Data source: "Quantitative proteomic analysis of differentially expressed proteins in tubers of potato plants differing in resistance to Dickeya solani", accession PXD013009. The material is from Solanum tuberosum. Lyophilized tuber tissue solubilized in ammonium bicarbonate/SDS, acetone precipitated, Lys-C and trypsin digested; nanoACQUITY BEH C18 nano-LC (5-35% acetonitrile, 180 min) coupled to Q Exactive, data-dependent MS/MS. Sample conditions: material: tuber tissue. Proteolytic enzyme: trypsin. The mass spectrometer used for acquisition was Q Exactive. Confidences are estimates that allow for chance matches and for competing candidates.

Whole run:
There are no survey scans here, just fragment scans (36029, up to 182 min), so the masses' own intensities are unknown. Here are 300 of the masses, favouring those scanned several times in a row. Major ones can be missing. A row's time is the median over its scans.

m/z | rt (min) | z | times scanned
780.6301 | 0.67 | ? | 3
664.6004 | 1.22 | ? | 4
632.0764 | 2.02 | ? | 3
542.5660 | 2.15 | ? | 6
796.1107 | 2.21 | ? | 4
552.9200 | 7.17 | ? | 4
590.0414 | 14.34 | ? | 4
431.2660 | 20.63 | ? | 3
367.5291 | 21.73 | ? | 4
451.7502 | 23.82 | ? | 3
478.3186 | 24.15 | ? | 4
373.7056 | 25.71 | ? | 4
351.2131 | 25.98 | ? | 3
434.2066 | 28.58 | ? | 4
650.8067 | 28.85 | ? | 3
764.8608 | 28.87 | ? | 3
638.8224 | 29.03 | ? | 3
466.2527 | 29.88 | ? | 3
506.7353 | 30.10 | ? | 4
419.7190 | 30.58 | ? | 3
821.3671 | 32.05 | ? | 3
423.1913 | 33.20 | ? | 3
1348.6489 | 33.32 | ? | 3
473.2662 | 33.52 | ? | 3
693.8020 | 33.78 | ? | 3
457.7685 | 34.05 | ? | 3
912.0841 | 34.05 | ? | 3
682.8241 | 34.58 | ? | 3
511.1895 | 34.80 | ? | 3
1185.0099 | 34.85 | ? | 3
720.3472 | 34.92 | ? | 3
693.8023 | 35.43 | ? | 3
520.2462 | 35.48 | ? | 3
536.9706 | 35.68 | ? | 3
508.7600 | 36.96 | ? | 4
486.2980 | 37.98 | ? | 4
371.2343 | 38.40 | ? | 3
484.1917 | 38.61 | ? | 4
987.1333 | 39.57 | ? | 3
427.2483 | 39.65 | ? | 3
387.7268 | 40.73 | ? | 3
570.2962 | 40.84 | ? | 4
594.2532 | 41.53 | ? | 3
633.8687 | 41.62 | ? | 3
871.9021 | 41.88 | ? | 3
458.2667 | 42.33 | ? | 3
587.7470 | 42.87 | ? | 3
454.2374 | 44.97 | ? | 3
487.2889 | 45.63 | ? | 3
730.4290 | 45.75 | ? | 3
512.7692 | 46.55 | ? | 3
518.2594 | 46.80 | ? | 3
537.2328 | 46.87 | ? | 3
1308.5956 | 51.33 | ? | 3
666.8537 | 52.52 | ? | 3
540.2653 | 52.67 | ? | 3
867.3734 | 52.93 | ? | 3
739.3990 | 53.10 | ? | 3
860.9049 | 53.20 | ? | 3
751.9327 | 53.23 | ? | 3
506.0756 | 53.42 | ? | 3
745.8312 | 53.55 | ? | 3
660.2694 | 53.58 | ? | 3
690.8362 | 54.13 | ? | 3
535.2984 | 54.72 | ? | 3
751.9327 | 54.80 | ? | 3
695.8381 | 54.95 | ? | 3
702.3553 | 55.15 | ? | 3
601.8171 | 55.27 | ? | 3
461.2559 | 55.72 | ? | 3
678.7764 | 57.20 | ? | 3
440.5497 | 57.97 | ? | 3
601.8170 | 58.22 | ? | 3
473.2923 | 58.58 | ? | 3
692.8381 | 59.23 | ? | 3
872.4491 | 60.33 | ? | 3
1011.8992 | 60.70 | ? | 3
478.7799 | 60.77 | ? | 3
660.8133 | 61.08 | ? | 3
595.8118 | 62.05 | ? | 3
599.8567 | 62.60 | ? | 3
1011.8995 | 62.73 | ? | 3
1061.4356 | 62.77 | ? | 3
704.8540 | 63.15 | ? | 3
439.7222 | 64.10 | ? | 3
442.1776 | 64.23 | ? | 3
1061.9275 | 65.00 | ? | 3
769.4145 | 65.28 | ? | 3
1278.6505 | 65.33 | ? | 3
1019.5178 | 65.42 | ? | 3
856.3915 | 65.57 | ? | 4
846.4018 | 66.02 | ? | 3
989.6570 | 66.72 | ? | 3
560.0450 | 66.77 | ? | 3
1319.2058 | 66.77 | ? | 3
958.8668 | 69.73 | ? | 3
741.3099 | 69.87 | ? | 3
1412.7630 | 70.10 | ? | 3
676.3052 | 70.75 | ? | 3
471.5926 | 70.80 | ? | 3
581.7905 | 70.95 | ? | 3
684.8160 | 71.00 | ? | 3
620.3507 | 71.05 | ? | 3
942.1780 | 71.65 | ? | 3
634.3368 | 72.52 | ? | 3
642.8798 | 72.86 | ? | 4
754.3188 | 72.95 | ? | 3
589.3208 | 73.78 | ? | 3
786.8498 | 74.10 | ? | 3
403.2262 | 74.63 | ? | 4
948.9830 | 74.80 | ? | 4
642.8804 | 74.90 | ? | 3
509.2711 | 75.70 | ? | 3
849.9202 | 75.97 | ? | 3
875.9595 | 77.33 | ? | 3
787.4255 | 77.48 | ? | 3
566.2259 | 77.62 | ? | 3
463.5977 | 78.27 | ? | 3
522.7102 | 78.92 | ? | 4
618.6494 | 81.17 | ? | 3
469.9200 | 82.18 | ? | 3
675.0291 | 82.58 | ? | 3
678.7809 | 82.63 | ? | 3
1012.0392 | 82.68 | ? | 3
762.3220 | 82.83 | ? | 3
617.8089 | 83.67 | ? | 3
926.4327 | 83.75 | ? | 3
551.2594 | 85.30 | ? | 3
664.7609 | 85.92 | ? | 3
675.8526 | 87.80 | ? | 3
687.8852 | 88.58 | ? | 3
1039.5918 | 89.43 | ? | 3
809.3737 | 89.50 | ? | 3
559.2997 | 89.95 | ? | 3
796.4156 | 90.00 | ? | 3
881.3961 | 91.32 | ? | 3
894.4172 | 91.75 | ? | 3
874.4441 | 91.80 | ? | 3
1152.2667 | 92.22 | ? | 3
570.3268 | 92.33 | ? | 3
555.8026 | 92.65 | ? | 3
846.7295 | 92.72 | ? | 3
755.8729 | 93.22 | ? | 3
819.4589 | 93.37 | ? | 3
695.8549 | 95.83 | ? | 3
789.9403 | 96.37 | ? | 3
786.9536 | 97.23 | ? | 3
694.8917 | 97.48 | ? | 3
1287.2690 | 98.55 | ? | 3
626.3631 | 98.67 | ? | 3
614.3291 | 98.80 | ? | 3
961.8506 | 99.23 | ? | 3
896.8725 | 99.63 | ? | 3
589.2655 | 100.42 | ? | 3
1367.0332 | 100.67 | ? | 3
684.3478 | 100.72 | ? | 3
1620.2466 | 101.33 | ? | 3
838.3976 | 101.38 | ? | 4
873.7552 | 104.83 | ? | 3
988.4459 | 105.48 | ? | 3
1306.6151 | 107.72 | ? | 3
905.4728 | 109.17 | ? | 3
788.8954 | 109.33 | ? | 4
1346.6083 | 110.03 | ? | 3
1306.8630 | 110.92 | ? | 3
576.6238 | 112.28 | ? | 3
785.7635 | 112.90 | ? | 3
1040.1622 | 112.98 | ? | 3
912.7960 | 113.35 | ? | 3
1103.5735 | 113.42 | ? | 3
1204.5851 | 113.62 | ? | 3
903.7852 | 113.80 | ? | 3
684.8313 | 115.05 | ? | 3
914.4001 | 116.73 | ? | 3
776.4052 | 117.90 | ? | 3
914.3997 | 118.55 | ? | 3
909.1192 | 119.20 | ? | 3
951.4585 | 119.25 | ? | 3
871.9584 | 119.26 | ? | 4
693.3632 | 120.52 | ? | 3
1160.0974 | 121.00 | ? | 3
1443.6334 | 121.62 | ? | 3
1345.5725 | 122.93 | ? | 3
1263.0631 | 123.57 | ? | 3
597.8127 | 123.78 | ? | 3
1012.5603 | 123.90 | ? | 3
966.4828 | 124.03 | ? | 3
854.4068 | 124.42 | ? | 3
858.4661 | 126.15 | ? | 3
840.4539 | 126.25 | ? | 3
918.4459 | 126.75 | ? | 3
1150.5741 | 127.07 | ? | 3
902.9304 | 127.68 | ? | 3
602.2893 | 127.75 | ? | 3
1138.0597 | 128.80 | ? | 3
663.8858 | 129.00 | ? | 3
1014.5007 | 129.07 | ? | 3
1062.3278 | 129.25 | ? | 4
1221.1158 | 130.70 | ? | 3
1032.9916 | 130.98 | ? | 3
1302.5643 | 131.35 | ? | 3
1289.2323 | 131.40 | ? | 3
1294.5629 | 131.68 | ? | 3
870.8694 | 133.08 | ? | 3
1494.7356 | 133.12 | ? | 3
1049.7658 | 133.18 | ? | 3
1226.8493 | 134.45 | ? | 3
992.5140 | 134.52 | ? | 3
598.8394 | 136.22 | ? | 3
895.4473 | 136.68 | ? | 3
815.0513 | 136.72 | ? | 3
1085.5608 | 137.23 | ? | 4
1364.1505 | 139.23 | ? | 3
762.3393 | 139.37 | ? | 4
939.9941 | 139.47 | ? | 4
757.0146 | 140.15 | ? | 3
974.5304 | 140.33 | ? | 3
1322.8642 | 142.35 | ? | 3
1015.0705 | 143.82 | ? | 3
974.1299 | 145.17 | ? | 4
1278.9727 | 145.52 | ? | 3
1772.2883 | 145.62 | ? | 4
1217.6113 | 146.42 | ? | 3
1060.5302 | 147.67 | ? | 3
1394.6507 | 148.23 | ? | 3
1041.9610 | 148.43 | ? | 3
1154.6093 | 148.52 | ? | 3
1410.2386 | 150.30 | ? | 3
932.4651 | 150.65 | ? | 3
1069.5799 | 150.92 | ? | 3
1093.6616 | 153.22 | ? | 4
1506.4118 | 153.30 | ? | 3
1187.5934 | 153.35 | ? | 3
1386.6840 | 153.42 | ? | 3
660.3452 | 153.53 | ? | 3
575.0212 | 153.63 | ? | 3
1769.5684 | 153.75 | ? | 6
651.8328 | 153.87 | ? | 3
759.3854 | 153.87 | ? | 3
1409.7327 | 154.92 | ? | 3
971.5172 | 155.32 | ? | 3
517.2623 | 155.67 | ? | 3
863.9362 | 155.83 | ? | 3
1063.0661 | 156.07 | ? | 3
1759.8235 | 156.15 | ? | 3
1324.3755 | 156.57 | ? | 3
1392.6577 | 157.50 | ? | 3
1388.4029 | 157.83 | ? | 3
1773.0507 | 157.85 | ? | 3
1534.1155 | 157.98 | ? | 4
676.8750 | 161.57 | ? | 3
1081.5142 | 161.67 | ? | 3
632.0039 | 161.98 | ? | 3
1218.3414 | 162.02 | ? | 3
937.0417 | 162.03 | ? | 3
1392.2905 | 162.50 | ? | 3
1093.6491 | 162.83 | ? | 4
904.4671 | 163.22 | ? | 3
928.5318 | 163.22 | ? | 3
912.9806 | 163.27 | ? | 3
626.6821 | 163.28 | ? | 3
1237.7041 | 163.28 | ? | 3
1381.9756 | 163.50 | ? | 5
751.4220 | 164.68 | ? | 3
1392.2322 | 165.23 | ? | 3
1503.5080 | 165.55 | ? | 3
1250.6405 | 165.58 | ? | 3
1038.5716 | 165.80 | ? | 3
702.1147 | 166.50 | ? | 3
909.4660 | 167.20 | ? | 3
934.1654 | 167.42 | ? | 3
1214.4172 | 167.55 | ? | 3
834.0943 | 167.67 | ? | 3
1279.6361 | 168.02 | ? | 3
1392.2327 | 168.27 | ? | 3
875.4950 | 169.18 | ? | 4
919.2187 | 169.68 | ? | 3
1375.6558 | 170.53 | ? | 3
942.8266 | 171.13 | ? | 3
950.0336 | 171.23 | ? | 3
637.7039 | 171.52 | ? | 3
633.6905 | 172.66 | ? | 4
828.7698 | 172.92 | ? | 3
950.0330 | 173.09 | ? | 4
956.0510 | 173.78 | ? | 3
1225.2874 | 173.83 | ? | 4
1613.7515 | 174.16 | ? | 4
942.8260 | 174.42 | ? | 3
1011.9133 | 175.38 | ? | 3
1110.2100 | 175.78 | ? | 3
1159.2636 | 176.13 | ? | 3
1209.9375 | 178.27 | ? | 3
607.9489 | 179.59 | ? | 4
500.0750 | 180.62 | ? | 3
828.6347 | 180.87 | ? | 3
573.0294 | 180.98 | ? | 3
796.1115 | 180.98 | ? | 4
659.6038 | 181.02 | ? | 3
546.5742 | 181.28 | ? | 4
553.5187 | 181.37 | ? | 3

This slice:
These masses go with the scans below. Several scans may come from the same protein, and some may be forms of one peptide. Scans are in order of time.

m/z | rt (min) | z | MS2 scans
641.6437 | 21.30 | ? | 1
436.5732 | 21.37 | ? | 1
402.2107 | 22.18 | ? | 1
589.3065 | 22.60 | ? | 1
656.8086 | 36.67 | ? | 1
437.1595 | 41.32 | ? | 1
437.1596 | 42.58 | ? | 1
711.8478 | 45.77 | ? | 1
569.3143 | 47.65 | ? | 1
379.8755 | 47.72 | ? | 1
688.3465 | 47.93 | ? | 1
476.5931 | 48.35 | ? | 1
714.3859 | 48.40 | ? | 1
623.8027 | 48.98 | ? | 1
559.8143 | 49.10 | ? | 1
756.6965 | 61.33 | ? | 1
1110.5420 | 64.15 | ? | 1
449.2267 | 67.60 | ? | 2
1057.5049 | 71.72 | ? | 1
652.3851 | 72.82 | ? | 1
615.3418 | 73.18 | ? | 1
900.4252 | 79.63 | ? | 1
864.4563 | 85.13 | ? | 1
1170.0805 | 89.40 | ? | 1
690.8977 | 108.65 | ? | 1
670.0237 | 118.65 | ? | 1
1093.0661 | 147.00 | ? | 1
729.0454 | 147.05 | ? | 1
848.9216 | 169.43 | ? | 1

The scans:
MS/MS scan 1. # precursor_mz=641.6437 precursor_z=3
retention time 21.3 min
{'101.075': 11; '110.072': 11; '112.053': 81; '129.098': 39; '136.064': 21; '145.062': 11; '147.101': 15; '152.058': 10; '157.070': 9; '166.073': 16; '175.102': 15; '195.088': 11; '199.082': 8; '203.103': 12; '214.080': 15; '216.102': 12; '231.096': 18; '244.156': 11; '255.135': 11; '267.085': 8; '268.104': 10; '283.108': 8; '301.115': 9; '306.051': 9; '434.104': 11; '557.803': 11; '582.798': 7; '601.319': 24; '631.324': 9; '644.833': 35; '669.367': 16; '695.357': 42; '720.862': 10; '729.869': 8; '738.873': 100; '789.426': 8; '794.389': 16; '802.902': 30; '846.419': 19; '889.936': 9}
Top hit: GSSSQSTSSSTTRPGTAAPR [90%]
Explained peaks: b2 = 145.06; internal TT = 203.10; b3-H2O = 214.08; b4-H2O = 301.12; y11²⁺ = 557.80; y12²⁺ = 601.32; y13²⁺ = 644.83; y7 = 669.37; y14²⁺ = 695.36; y15-H2O²⁺ = 729.87; y15²⁺ = 738.87; y16-NH3²⁺ = 794.39; y16²⁺ = 802.90; y17²⁺ = 846.42; y18²⁺ = 889.94

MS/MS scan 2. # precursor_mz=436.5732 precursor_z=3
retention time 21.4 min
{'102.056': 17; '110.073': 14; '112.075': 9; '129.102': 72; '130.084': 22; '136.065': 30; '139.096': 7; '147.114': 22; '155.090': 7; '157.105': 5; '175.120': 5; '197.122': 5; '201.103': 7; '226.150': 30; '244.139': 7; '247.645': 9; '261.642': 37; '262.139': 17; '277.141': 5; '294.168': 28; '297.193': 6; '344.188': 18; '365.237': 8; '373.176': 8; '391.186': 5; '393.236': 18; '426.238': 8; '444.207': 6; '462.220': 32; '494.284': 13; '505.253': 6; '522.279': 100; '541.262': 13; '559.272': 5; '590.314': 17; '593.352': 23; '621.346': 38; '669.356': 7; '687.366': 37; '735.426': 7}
Top hit: RHVEVPKAEDK [99%]
Explained peaks: immonium E = 102.06; immonium H = 110.07; y1-H2O = 129.10; y1 = 147.11; b3²⁺ = 197.12; b4²⁺ = 261.64; y2 = 262.14; b2-NH3 = 277.14; b2 = 294.17; internal PKA = 297.19; y6²⁺ = 344.19; y3-H2O = 373.18; y3 = 391.19; b3 = 393.24; internal PKAE = 426.24; y4-H2O = 444.21; y4 = 462.22; a4 = 494.28; b4-NH3 = 505.25; b4 = 522.28; internal PKAED = 541.26; y5 = 590.31; a5 = 593.35; b5 = 621.35; y6-H2O = 669.36; y6 = 687.37

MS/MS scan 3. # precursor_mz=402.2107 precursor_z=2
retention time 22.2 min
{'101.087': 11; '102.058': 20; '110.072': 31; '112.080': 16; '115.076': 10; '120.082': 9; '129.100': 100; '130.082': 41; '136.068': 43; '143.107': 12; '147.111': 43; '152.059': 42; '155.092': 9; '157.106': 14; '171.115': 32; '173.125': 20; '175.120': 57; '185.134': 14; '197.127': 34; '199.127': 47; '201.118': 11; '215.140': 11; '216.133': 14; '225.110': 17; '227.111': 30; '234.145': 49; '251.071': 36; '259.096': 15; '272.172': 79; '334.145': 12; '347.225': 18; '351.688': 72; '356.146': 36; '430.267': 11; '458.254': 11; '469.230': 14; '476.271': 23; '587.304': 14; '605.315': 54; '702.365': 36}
Top hit: TPEEISK [99%]
Explained peaks: y1-H2O = 129.10; y1 = 147.11; a2 = 171.12; y2-H2O = 216.13; y2 = 234.15; y3 = 347.23; y6²⁺ = 351.69; internal PEE = 356.15; internal PEEI = 469.23; y4 = 476.27; y5-H2O = 587.30; y5 = 605.32; y6 = 702.37

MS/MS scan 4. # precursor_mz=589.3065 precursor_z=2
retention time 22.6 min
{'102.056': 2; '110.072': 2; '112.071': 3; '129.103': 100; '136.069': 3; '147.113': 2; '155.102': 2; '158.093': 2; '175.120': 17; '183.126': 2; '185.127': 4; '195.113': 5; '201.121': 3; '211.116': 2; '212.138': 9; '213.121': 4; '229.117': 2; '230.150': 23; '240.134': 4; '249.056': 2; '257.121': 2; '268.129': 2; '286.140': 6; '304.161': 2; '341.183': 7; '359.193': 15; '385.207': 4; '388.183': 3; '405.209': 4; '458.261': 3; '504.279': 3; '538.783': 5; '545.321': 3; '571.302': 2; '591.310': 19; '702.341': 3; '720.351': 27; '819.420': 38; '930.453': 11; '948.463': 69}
Top hit: TKEVESVTER [99%]
Explained peaks: immonium E = 102.06; y1-NH3 = 158.09; y1 = 175.12; b2-H2O = 212.14; b2-NH3 = 213.12; internal EV = 229.12; b2 = 230.15; y2 = 304.16; b3-H2O = 341.18; b3 = 359.19; y3-NH3 = 388.18; y3 = 405.21; b4 = 458.26; y4 = 504.28; y9²⁺ = 538.78; y5 = 591.31; y6-H2O = 702.34; y6 = 720.35; y7 = 819.42; y8-H2O = 930.45; y8 = 948.46

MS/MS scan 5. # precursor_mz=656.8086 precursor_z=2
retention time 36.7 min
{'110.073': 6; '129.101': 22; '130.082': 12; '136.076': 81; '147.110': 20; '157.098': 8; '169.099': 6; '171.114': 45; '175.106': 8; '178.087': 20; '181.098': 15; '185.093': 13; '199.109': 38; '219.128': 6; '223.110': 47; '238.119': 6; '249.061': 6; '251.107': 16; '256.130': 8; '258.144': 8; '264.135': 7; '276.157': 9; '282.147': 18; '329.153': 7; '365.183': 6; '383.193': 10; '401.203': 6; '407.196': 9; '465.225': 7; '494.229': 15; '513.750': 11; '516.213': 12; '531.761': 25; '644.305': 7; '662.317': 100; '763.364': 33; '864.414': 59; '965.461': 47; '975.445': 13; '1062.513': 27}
Top hit: YSPTTTPASMEK [99%]
Explained peaks: y1-H2O = 129.10; immonium Y = 136.08; internal SP-CO = 157.10; internal PA = 169.10; internal PT-CO = 171.11; internal PT-H2O = 181.10; internal SP = 185.09; internal PT = 199.11; a2 = 223.11; internal PAS-H2O = 238.12; internal PAS = 256.13; y2-H2O = 258.14; y2 = 276.16; internal PTTT = 401.20; y3 = 407.20; y4 = 494.23; internal PASME = 516.21; y10²⁺ = 531.76; y6-H2O = 644.31; y6 = 662.32; y7 = 763.36; y8 = 864.41; y9 = 965.46; y10 = 1062.51

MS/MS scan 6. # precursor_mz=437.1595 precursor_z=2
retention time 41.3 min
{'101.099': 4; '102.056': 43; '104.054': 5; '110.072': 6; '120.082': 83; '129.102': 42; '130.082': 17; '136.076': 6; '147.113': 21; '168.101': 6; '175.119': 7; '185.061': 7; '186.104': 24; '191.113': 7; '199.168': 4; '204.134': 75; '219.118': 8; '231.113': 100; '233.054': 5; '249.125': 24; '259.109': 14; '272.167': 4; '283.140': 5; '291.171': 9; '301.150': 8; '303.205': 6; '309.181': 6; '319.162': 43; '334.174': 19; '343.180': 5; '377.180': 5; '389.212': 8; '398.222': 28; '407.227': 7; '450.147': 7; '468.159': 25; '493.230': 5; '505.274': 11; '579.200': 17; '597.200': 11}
Top hit: EFEC(+45.99)DGK [99%]
Explained peaks: a1 = 102.06; immonium F = 120.08; y1-H2O = 129.10; y1 = 147.11; y2 = 204.13; a2 = 249.13; b2-H2O = 259.11; y3-H2O = 301.15; y3 = 319.16; y4-H2O = 450.15; y4 = 468.16; y5 = 597.20

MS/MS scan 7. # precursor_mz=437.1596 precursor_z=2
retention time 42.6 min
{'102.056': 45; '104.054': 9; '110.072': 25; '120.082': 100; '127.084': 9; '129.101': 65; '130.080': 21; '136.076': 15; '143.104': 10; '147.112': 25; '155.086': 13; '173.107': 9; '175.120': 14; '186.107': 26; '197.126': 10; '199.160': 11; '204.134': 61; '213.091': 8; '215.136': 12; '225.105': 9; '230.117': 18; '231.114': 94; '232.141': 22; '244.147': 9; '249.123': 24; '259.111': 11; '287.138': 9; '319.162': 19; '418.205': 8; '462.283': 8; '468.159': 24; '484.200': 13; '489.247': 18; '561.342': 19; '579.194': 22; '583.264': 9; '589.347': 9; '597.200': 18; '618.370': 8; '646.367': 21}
The same precursor as scan 6. Recurring here: that scan's y1, y2, y3, y4 and y5.
Top hit: EFEC(+45.99)DGK [99%]
Explained peaks: a1 = 102.06; immonium F = 120.08; y1-H2O = 129.10; y1 = 147.11; y2 = 204.13; a2 = 249.12; b2-H2O = 259.11; y3 = 319.16; y4 = 468.16; y5-H2O = 579.19; y5 = 597.20

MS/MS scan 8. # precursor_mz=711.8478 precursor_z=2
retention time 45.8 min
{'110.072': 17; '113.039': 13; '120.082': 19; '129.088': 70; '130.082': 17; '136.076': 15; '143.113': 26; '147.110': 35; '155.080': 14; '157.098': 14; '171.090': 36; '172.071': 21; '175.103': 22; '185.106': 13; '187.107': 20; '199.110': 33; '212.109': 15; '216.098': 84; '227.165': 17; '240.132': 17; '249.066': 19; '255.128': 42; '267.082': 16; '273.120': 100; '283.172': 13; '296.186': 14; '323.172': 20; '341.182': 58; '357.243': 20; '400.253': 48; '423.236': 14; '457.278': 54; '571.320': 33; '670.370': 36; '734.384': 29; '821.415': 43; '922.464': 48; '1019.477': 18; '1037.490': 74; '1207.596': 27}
Top hit: TNGLDTSYNGPGVK [99%]
Explained peaks: immonium Y = 136.08; internal GP = 155.08; internal GV = 157.10; internal NG = 172.07; b2 = 216.10; b3 = 273.12; y4 = 400.25; y5 = 457.28; y6 = 571.32; y7 = 734.38; y8 = 821.42; y9 = 922.46; y10-H2O = 1019.48; y10 = 1037.49; y12 = 1207.60

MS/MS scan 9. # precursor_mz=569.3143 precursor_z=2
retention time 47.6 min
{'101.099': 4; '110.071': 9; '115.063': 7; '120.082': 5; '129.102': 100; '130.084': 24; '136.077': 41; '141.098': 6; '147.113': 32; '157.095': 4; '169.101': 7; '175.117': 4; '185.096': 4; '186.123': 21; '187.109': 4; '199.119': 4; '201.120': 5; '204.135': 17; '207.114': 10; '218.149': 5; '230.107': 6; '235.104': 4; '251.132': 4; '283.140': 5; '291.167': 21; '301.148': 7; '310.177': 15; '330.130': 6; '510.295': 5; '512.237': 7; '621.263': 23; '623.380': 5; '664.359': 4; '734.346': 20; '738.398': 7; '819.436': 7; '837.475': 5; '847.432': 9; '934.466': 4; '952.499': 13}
Top hit: GKDVDLSIYK [90%]
Explained peaks: y1-H2O = 129.10; y1-NH3 = 130.08; immonium Y = 136.08; y1 = 147.11; b2 = 186.12; b3-H2O = 283.14; b3 = 301.15; y2 = 310.18; internal DVD = 330.13; y4 = 510.30; y5 = 623.38; y6 = 738.40; y7 = 837.48; y8 = 952.50

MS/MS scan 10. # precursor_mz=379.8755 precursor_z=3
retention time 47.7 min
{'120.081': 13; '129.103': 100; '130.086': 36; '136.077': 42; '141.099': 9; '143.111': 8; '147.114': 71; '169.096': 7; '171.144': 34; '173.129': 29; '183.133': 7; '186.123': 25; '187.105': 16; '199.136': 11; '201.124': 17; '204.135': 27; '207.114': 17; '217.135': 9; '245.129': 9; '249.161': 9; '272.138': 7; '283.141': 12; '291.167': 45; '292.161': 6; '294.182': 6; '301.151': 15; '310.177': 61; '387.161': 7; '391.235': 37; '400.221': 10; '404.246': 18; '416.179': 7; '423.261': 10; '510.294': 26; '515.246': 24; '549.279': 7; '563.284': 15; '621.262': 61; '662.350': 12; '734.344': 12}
Same neutral mass as scan 9, at another charge and at about the same time. Recurring here: that scan's b2, b3, y1, y2 and y4.
Top hit: GKDVDLSIYK [99%]
Explained peaks: y1-H2O = 129.10; y1-NH3 = 130.09; immonium Y = 136.08; y1 = 147.11; b2-NH3 = 169.10; b2 = 186.12; b3-H2O = 283.14; b3 = 301.15; y2 = 310.18; b4 = 400.22; y3 = 423.26; y4 = 510.29; b5 = 515.25

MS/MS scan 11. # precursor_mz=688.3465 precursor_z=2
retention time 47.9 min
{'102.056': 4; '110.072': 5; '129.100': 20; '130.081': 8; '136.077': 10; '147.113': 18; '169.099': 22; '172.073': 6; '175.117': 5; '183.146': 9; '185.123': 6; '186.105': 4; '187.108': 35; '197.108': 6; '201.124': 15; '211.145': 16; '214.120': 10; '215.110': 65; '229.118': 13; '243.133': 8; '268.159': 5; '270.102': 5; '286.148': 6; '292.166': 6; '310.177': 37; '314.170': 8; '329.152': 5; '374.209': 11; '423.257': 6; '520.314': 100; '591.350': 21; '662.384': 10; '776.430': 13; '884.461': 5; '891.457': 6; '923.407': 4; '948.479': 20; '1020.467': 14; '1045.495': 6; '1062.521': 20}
Top hit: VDVNGDNAAPLYK [99%]
Explained peaks: immonium Y = 136.08; y1 = 147.11; internal AP = 169.10; internal NG = 172.07; a2 = 187.11; internal PL = 211.15; internal VN = 214.12; y2-H2O = 292.17; y2 = 310.18; b3 = 314.17; internal PLY = 374.21; y3 = 423.26; y4 = 520.31; y5 = 591.35; y6 = 662.38; y7 = 776.43; y8 = 891.46; y9 = 948.48; y10-NH3 = 1045.50; y10 = 1062.52

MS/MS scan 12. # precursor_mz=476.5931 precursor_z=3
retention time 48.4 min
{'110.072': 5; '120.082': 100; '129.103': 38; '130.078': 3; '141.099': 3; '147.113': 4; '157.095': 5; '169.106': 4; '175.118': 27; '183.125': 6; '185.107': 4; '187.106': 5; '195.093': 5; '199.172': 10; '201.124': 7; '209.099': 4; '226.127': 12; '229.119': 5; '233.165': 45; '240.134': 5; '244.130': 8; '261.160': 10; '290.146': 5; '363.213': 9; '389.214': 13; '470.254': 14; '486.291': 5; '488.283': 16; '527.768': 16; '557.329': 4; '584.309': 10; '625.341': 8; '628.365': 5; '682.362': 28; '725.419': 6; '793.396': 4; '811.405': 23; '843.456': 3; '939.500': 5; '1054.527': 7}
Top hit: FLIDKEGHVVDR [99%]
Explained peaks: immonium H = 110.07; immonium F = 120.08; y1 = 175.12; a2 = 233.17; internal DK = 244.13; b2 = 261.16; y2 = 290.15; y3 = 389.21; y8²⁺ = 470.25; y4 = 488.28; y9²⁺ = 527.77; y10²⁺ = 584.31; y5 = 625.34; y6 = 682.36; y7-H2O = 793.40; y7 = 811.41; y8 = 939.50; y9 = 1054.53
Apparently also in the isolation window: IDPAAPLEK (2+, m/z 477.27): y1 = 147.11; b2 = 229.12; y4 = 486.29; y5 = 557.33; y6 = 628.37; y7 = 725.42

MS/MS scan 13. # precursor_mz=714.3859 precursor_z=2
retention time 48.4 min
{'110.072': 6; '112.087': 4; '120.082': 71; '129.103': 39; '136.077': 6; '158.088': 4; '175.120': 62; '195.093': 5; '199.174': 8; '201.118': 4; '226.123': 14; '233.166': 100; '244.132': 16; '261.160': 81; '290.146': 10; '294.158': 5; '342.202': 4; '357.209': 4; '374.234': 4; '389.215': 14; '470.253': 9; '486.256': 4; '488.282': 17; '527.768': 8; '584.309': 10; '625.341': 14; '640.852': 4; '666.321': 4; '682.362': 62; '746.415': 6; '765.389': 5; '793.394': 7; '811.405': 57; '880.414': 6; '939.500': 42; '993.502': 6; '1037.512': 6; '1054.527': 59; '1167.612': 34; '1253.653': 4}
Same neutral mass as scan 12, in a different charge state and at about the same time. Shared peaks include scan 12's y5, y6, y7, y8, y8²⁺, y9, y9²⁺ and y10²⁺.
Top hit: FLIDKEGHVVDR [99%]
Explained peaks: immonium H = 110.07; immonium R-NH3 = 112.09; immonium F = 120.08; y1 = 175.12; a2 = 233.17; b2 = 261.16; y2 = 290.15; internal GHV = 294.16; internal LID = 342.20; y3 = 389.22; y8²⁺ = 470.25; internal IDKE = 486.26; y4 = 488.28; y9²⁺ = 527.77; y10²⁺ = 584.31; y5 = 625.34; y11²⁺ = 640.85; y6 = 682.36; b6 = 746.42; y7-H2O = 793.39; y7 = 811.41; y8 = 939.50; y9 = 1054.53; y10 = 1167.61; b11 = 1253.65

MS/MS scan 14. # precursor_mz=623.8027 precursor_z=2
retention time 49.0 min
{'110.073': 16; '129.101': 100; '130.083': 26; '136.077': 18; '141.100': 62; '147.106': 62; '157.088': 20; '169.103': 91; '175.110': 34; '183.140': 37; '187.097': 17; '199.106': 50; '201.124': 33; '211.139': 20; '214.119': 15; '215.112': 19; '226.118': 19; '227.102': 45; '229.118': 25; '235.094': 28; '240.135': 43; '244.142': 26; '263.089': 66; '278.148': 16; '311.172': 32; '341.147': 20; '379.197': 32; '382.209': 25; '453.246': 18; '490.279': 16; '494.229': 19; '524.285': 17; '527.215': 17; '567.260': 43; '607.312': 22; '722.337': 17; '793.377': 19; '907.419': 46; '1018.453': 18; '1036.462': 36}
Top hit: LPENADIDTMK [99%]
Explained peaks: y1-H2O = 129.10; internal PEN = 341.15; y3 = 379.20; y4 = 494.23; y10²⁺ = 567.26; y5 = 607.31; y6 = 722.34; y7 = 793.38; y8 = 907.42; y9-H2O = 1018.45; y9 = 1036.46

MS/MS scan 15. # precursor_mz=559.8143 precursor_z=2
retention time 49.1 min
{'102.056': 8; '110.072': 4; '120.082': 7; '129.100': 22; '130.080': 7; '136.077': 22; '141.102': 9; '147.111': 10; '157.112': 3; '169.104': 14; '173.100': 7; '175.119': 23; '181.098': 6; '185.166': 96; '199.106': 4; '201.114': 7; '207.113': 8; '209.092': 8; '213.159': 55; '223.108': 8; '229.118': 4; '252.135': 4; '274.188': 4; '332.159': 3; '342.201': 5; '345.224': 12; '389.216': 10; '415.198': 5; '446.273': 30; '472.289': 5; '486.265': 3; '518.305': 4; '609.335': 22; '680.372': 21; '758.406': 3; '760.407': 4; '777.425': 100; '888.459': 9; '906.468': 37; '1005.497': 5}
Top hit: LVEPAYTAVR [99%]
Explained peaks: immonium E = 102.06; immonium Y = 136.08; y1 = 175.12; a2 = 185.17; b2 = 213.16; internal VE = 229.12; y2 = 274.19; internal PAY = 332.16; b3 = 342.20; y3 = 345.22; y7²⁺ = 389.22; y4 = 446.27; y5 = 609.34; y6 = 680.37; y7 = 777.43; y8-H2O = 888.46; y8 = 906.47

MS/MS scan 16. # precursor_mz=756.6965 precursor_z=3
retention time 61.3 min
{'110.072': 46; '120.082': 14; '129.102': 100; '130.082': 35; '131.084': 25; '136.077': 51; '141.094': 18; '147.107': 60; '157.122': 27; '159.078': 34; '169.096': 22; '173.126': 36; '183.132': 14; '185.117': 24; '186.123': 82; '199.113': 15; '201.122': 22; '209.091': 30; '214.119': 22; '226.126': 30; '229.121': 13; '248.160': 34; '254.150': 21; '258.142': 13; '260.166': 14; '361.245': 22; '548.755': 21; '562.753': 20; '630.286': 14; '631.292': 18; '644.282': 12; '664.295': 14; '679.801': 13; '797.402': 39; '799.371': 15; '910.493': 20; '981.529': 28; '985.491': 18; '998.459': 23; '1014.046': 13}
Top hit: ASLDDNKQDHYAIGTYDLTK [90%]
Explained peaks: immonium H = 110.07; y1-H2O = 129.10; a2 = 131.08; immonium Y = 136.08; b2 = 159.08; y2 = 248.16; b3-H2O = 254.15; y3 = 361.25; b10²⁺ = 562.75; b11²⁺ = 644.28; b12²⁺ = 679.80; y7 = 797.40; y8 = 910.49; y9 = 981.53

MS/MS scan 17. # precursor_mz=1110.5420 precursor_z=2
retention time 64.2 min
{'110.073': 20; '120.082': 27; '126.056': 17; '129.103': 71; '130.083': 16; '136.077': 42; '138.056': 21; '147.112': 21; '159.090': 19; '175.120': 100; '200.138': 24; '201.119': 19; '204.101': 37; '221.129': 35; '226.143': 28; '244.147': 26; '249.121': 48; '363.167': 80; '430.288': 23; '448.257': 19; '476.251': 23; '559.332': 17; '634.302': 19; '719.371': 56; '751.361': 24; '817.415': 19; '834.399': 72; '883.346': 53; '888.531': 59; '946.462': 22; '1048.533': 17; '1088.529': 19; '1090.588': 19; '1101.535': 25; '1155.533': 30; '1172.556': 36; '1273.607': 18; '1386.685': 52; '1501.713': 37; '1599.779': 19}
Top hit: TFNIKDDLTPEEEEEVRR [99%]
Explained peaks: immonium F = 120.08; y1 = 175.12; a2 = 221.13; b2 = 249.12; b3 = 363.17; y3 = 430.29; a4 = 448.26; b4 = 476.25; y4 = 559.33; b6 = 719.37; y12²⁺ = 751.36; y6 = 817.42; b7 = 834.40; y7 = 946.46; b9 = 1048.53; precursor-H2O²⁺ = 1101.54; y9-NH3 = 1155.53; y9 = 1172.56; y10 = 1273.61; y11 = 1386.69; y12 = 1501.71

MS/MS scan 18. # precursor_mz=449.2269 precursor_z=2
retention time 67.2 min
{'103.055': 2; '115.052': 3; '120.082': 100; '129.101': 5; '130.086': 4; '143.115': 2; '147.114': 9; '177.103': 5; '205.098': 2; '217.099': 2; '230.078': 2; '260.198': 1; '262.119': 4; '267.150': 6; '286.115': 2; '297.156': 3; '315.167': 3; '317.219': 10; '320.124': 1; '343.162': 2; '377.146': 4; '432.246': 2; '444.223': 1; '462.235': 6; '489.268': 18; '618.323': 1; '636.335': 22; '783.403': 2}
Top hit: GGFFGDGIK [99%]
Explained peaks: b2 = 115.05; immonium F = 120.08; y1-H2O = 129.10; y1-NH3 = 130.09; y1 = 147.11; internal GF-CO = 177.10; internal GF = 205.10; internal GDG = 230.08; y2 = 260.20; b3 = 262.12; y3 = 317.22; internal FGD = 320.12; internal GDGI = 343.16; internal FGDG = 377.15; y4 = 432.25; y5 = 489.27; y6-H2O = 618.32; y6 = 636.34; y7 = 783.40

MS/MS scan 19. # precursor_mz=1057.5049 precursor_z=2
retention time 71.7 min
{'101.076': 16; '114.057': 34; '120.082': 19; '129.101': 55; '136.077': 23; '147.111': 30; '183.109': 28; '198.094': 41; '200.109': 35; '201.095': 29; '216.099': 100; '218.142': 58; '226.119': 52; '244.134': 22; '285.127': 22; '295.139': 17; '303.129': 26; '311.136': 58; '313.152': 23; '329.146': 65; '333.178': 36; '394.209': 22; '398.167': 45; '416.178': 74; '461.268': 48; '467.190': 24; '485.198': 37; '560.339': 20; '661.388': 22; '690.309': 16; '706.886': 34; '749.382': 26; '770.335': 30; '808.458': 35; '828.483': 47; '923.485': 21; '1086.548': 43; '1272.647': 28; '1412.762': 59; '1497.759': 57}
Top hit: (+42.01)-ASQSSNPQSVYDFTVKDAK [99%]
Explained peaks: b1 = 114.06; immonium F = 120.08; y1-H2O = 129.10; immonium Y = 136.08; y1 = 147.11; internal SQ = 216.10; internal PQ = 226.12; internal PQS-H2O = 295.14; internal SQS = 303.13; b3-H2O = 311.14; internal PQS = 313.15; b3 = 329.15; y3 = 333.18; b4-H2O = 398.17; b4 = 416.18; y4 = 461.27; b5-H2O = 485.20; y5 = 560.34; y6 = 661.39; internal PQSVYD = 690.31; y13²⁺ = 749.38; y7 = 808.46; y8 = 923.49; y9 = 1086.55; y11 = 1272.65; y13 = 1497.76

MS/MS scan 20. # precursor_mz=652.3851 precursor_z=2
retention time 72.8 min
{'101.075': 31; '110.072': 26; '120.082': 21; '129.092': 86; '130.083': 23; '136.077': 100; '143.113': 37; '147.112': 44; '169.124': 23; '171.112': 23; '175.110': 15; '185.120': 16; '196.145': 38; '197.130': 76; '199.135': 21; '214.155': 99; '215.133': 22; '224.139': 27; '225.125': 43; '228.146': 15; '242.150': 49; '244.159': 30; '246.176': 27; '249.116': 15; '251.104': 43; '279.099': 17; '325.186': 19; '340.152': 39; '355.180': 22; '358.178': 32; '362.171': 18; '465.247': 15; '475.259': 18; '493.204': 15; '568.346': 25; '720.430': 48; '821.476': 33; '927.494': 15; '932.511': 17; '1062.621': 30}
Top hit: QILQTPTYIVK [90%]
Explained peaks: immonium Y = 136.08; y1 = 147.11; a2 = 214.16; b2-H2O = 224.14; b2-NH3 = 225.13; b2 = 242.15; internal PTY = 362.17; y6 = 720.43; y7 = 821.48; b8-H2O = 927.49; y8-NH3 = 932.51; y9 = 1062.62

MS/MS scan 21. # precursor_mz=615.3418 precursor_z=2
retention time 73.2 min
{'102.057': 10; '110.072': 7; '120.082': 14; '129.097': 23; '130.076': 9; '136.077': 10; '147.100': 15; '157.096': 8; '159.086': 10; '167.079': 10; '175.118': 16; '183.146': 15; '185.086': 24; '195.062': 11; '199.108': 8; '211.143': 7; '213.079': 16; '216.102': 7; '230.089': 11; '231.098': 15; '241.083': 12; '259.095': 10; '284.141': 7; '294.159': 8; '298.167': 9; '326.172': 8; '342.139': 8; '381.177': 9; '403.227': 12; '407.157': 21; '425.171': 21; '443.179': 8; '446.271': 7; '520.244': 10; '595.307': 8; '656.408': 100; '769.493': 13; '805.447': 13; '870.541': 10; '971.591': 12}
Top hit: EETTLPLSIAR [98%]
Explained peaks: a1 = 102.06; y1 = 175.12; a2 = 231.10; b2-H2O = 241.08; b2 = 259.10; b4-H2O = 443.18; y4 = 446.27; y6 = 656.41; y7 = 769.49; y8 = 870.54; y9 = 971.59

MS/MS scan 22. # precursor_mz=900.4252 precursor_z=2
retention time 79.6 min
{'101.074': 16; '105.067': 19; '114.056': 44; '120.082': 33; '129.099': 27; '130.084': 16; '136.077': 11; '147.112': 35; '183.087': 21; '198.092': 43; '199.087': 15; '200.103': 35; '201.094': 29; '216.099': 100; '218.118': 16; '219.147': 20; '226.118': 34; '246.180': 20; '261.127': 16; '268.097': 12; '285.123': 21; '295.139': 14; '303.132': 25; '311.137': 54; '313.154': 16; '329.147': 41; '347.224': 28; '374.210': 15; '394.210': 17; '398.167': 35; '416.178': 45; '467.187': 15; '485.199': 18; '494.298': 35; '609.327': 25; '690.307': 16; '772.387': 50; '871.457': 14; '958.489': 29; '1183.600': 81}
Against scan 19, this peptide measures about 314.16 Da lighter. The peaks in common include scan 19's b1, b3, b4 and y1. Moved by the same mass: that scan's y5 to 246.18 (y2 here), y6 to 347.22 (y3 here), y7 to 494.30 (y4 here), y8 to 609.33 (y5 here), y9 to 772.39 (y6 here).
Top hit: (+42.01)-ASQSSNPQSVYDFTVK [99%]
Explained peaks: b1 = 114.06; immonium F = 120.08; y1-NH3 = 130.08; immonium Y = 136.08; y1 = 147.11; internal SQ = 216.10; internal PQ = 226.12; y2 = 246.18; internal PQS-H2O = 295.14; internal SQS = 303.13; b3-H2O = 311.14; internal PQS = 313.15; b3 = 329.15; y3 = 347.22; b4-H2O = 398.17; b4 = 416.18; b5-H2O = 485.20; y4 = 494.30; y5 = 609.33; internal PQSVYD = 690.31; y6 = 772.39; y7 = 871.46; y8 = 958.49; y10 = 1183.60

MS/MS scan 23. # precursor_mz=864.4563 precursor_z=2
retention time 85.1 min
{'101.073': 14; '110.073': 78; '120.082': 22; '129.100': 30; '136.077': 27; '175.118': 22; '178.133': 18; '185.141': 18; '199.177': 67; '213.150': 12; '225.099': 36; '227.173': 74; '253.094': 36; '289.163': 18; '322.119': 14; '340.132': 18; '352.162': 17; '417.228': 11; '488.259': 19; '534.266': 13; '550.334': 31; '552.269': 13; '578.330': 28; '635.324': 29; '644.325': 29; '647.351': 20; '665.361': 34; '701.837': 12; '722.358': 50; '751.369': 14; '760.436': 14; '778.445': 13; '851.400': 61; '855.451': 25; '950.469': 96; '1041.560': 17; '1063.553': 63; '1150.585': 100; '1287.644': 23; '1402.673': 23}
Top hit: LLVDHSIVESFAQGGR [99%]
Explained peaks: immonium H = 110.07; immonium F = 120.08; y1 = 175.12; internal HS = 225.10; b2 = 227.17; internal DH = 253.09; y3 = 289.16; internal VDH = 352.16; y5 = 488.26; a5 = 550.33; b5 = 578.33; y6 = 635.32; y12²⁺ = 644.33; b6-H2O = 647.35; b6 = 665.36; y13²⁺ = 701.84; y7 = 722.36; y14²⁺ = 751.37; b7-H2O = 760.44; b7 = 778.45; y8 = 851.40; precursor-H2O²⁺ = 855.45; y9 = 950.47; y10 = 1063.55; y11 = 1150.59; y12 = 1287.64; y13 = 1402.67

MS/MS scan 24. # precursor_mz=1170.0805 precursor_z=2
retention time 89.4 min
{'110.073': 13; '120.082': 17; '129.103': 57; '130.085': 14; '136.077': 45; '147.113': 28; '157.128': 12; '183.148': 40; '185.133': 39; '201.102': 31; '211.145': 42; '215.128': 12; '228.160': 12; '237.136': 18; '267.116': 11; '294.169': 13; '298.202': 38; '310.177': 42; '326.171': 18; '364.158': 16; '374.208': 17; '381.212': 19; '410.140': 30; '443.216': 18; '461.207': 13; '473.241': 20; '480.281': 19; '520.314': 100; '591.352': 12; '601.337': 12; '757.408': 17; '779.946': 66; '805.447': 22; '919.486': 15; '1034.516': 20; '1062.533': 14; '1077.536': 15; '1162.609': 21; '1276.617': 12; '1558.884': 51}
Compared with scan 11, the neutral mass is about 963.47 Da heavier. The peaks in common include scan 11's y1, y2, y4, y5 and y10.
Top hit: AEYPIFDKVDVNGDNAAPLYK [90%]
Explained peaks: immonium F = 120.08; y1-H2O = 129.10; y1-NH3 = 130.09; immonium Y = 136.08; y1 = 147.11; y2 = 310.18; b3 = 364.16; internal YPI = 374.21; b4 = 461.21; internal PIFD = 473.24; y4 = 520.31; y5 = 591.35; internal PIFDK = 601.34; y10 = 1062.53; y12 = 1276.62

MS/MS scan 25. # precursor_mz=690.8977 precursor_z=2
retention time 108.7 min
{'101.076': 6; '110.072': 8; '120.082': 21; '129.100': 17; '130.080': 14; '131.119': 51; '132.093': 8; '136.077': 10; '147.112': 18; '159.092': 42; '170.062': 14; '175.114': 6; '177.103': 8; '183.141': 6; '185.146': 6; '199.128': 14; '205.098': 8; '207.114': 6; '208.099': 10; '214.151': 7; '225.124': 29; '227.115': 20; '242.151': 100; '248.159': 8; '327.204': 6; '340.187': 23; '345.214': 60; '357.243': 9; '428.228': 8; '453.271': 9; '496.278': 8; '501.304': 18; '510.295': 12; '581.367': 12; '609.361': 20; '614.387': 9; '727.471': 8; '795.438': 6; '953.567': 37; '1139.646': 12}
Top hit: LQWPELIGVPTK [99%]
Explained peaks: y1 = 147.11; immonium W = 159.09; b2-NH3 = 225.12; b2 = 242.15; y2 = 248.16; y3-H2O = 327.20; internal PEL = 340.19; y3 = 345.21; b3 = 428.23; internal PELI = 453.27; y5 = 501.30; internal PELIG = 510.30; internal PELIGV = 609.36; y6 = 614.39; y7 = 727.47; y9 = 953.57; y10 = 1139.65

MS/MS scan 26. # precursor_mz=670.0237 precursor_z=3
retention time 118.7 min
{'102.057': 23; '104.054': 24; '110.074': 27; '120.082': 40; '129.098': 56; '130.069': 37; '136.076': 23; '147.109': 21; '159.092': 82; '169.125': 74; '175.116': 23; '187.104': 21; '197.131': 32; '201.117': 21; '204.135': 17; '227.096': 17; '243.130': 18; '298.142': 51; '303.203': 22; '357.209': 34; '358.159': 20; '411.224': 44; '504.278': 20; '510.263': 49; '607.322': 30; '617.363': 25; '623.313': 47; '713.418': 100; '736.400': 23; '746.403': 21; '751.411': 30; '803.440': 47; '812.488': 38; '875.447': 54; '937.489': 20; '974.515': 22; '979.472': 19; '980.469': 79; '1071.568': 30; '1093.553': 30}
Top hit: TGTHLLQWPVEEIESLR [99%]
Explained peaks: immonium E = 102.06; immonium W = 159.09; internal VEE = 358.16; y4 = 504.28; b5 = 510.26; y5 = 617.36; b11-NH3²⁺ = 623.31; y6 = 746.40; b7 = 751.41; y7 = 875.45; b8 = 937.49; y8 = 974.52; y9 = 1071.57

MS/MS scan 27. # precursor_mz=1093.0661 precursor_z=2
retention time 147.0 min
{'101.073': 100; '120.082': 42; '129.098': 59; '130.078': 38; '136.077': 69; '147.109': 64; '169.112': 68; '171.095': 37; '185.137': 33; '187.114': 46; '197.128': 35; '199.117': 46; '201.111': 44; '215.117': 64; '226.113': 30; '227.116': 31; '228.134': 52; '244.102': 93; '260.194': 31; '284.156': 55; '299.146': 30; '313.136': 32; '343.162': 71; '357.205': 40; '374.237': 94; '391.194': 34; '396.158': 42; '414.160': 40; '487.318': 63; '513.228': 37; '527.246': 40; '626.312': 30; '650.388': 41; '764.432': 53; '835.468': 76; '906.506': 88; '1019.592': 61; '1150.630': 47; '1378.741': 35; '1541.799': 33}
Top hit: VDQSTLYDLMLAANYLNIK [99%]
Explained peaks: immonium Q = 101.07; immonium Y = 136.08; internal LN = 228.13; y2 = 260.19; b3 = 343.16; y3 = 374.24; b5-H2O = 513.23; b6-H2O = 626.31; y5 = 650.39; y6 = 764.43; y7 = 835.47; y8 = 906.51; y9 = 1019.59; y10 = 1150.63; y12 = 1378.74; y13 = 1541.80

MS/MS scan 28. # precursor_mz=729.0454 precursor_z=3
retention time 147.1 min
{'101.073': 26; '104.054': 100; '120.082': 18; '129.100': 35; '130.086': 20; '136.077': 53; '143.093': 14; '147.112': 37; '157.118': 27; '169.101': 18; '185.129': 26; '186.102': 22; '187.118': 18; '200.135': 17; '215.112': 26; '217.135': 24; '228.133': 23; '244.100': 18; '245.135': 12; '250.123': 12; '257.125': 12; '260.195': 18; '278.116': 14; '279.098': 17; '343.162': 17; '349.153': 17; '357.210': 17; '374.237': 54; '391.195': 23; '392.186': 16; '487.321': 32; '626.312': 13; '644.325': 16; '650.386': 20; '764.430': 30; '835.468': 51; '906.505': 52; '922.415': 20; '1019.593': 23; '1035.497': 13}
Same neutral mass as scan 27, in a different charge state and at about the same time. The peaks in common include that scan's b3, y2, y3, y5, y6, y7, y8 and y9.
Top hit: VDQSTLYDLMLAANYLNIK [99%]
Explained peaks: immonium M = 104.05; y1-NH3 = 130.09; immonium Y = 136.08; y1 = 147.11; internal LA = 185.13; internal LN = 228.13; internal AAN = 257.13; y2 = 260.20; internal NY = 278.12; internal YD = 279.10; b3 = 343.16; internal ANY = 349.15; y3-NH3 = 357.21; y3 = 374.24; internal NYL = 391.20; y4 = 487.32; b6-H2O = 626.31; b6 = 644.33; y5 = 650.39; y6 = 764.43; y7 = 835.47; y8 = 906.51; b8 = 922.42; y9 = 1019.59; b9 = 1035.50

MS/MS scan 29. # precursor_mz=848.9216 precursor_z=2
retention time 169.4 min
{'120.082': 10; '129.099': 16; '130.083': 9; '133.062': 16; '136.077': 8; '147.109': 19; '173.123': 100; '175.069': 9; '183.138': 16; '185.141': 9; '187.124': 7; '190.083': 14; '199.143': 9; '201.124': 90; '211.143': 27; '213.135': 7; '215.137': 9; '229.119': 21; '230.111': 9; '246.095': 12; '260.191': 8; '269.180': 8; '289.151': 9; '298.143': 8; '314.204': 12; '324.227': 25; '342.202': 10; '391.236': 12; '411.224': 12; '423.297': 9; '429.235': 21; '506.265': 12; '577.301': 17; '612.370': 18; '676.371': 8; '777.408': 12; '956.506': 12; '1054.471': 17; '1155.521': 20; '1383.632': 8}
Top hit: SLLDLTC(+45.99)QTVADMIK [99%]
Explained peaks: b2 = 201.12; b3 = 314.20; internal LLD = 342.20; y3 = 391.24; b4-H2O = 411.22; b4 = 429.24; y4 = 506.27; y5 = 577.30; y6 = 676.37; y9 = 1054.47; y10 = 1155.52; y12 = 1383.63

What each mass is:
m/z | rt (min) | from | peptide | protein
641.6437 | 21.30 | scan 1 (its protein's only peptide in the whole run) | GSSSQSTSSSTTRPGTAAPR | Protein transport protein Sec61 subunit beta (A0ABQ7VFK4) (rests on one peptide)
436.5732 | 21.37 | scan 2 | RHVEVPKAEDK | SKP1-like protein (A0ABQ7WEE2)
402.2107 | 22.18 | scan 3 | TPEEISK | SKP1-like protein (A0ABQ7WEE2)
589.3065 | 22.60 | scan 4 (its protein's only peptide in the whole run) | TKEVESVTER | Uncharacterized protein (A0ABQ7UGR5) (rests on one peptide)
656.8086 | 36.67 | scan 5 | YSPTTTPASMEK | Glutathione peroxidase (M1AWZ7)
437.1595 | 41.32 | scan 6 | EFEC(+45.99)DGK | Chymotrypsin inhibitor I, A, B and C subunits (P01052)
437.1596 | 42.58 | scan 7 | EFEC(+45.99)DGK | Chymotrypsin inhibitor I, A, B and C subunits (P01052)
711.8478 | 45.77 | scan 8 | TNGLDTSYNGPGVK | Pain-1
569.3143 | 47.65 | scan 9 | GKDVDLSIYK | Glutathione peroxidase (M1AWZ7)
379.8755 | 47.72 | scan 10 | GKDVDLSIYK | Glutathione peroxidase (M1AWZ7)
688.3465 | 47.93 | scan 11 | VDVNGDNAAPLYK | Glutathione peroxidase (M1AWZ7)
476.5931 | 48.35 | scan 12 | FLIDKEGHVVDR | Glutathione peroxidase (M1AWZ7)
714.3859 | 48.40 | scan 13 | FLIDKEGHVVDR | Glutathione peroxidase (M1AWZ7)
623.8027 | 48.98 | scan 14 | LPENADIDTMK | SHSP domain-containing protein (A0ABQ7W668)
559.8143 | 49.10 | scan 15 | LVEPAYTAVR | Aspartic proteinase nepenthesin-1 (M1A3D8)
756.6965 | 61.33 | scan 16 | ASLDDNKQDHYAIGTYDLTK | Pain-1
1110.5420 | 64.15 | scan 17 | TFNIKDDLTPEEEEEVRR | SKP1-like protein (A0ABQ7WEE2)
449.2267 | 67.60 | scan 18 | GGFFGDGIK | Glutathione peroxidase (M1AWZ7)
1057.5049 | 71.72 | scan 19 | (+42.01)-ASQSSNPQSVYDFTVKDAK | Glutathione peroxidase (M1AWZ7)
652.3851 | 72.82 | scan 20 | QILQTPTYIVK | Aspartic proteinase nepenthesin-1 (M1A3D8)
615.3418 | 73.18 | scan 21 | EETTLPLSIAR | SHSP domain-containing protein (A0ABQ7W668)
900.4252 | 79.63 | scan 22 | (+42.01)-ASQSSNPQSVYDFTVK | Glutathione peroxidase (M1AWZ7)
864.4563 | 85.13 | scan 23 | LLVDHSIVESFAQGGR | Pain-1
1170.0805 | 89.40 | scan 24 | AEYPIFDKVDVNGDNAAPLYK | Glutathione peroxidase (M1AWZ7)
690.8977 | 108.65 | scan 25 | LQWPELIGVPTK | Chymotrypsin inhibitor I, A, B and C subunits (P01052)
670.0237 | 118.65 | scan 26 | TGTHLLQWPVEEIESLR | Pain-1
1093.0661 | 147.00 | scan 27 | VDQSTLYDLMLAANYLNIK | SKP1-like protein (A0ABQ7WEE2)
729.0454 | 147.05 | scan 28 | VDQSTLYDLMLAANYLNIK | SKP1-like protein (A0ABQ7WEE2)
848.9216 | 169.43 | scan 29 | SLLDLTC(+45.99)QTVADMIK | a variant or close relative of SKP1-like protein (A0ABQ7WEE2)

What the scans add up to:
- Scans 2, 3, 17, 27, 28 and 29: 5 peptides of SKP1-like protein (KY290_005522, A0ABQ7WEE2) or of its close relatives.
- Scans 5, 9, 10, 11, 12, 13, 18, 19, 22 and 24: 8 peptides of Glutathione peroxidase (LOC102603592, M1AWZ7). These scans cover residues 2-30, 96-116, 123-131 and 137-160 of its 169 residues.
- Scans 6, 7 and 25: 2 peptides of Chymotrypsin inhibitor I, A, B and C subunits (P01052). These scans cover residues 2-20 of its 71 residues.
- Scans 8, 16, 23 and 26: 4 peptides of beta-fructofuranosidase (Pain-1, G9IHF4). These scans cover residues 312-325, 330-349, 422-438 and 572-587 of its 639 residues.
- Scans 14 and 21: 2 peptides of SHSP domain-containing protein (KY290_007650, A0ABQ7W668). These scans cover residues 65-75 and 144-154 of its 197 residues.
- Scans 15 and 20: 2 peptides of Aspartic proteinase nepenthesin-1 (LOC102583397, M1A3D8). These scans cover residues 98-108 and 329-338 of its 442 residues.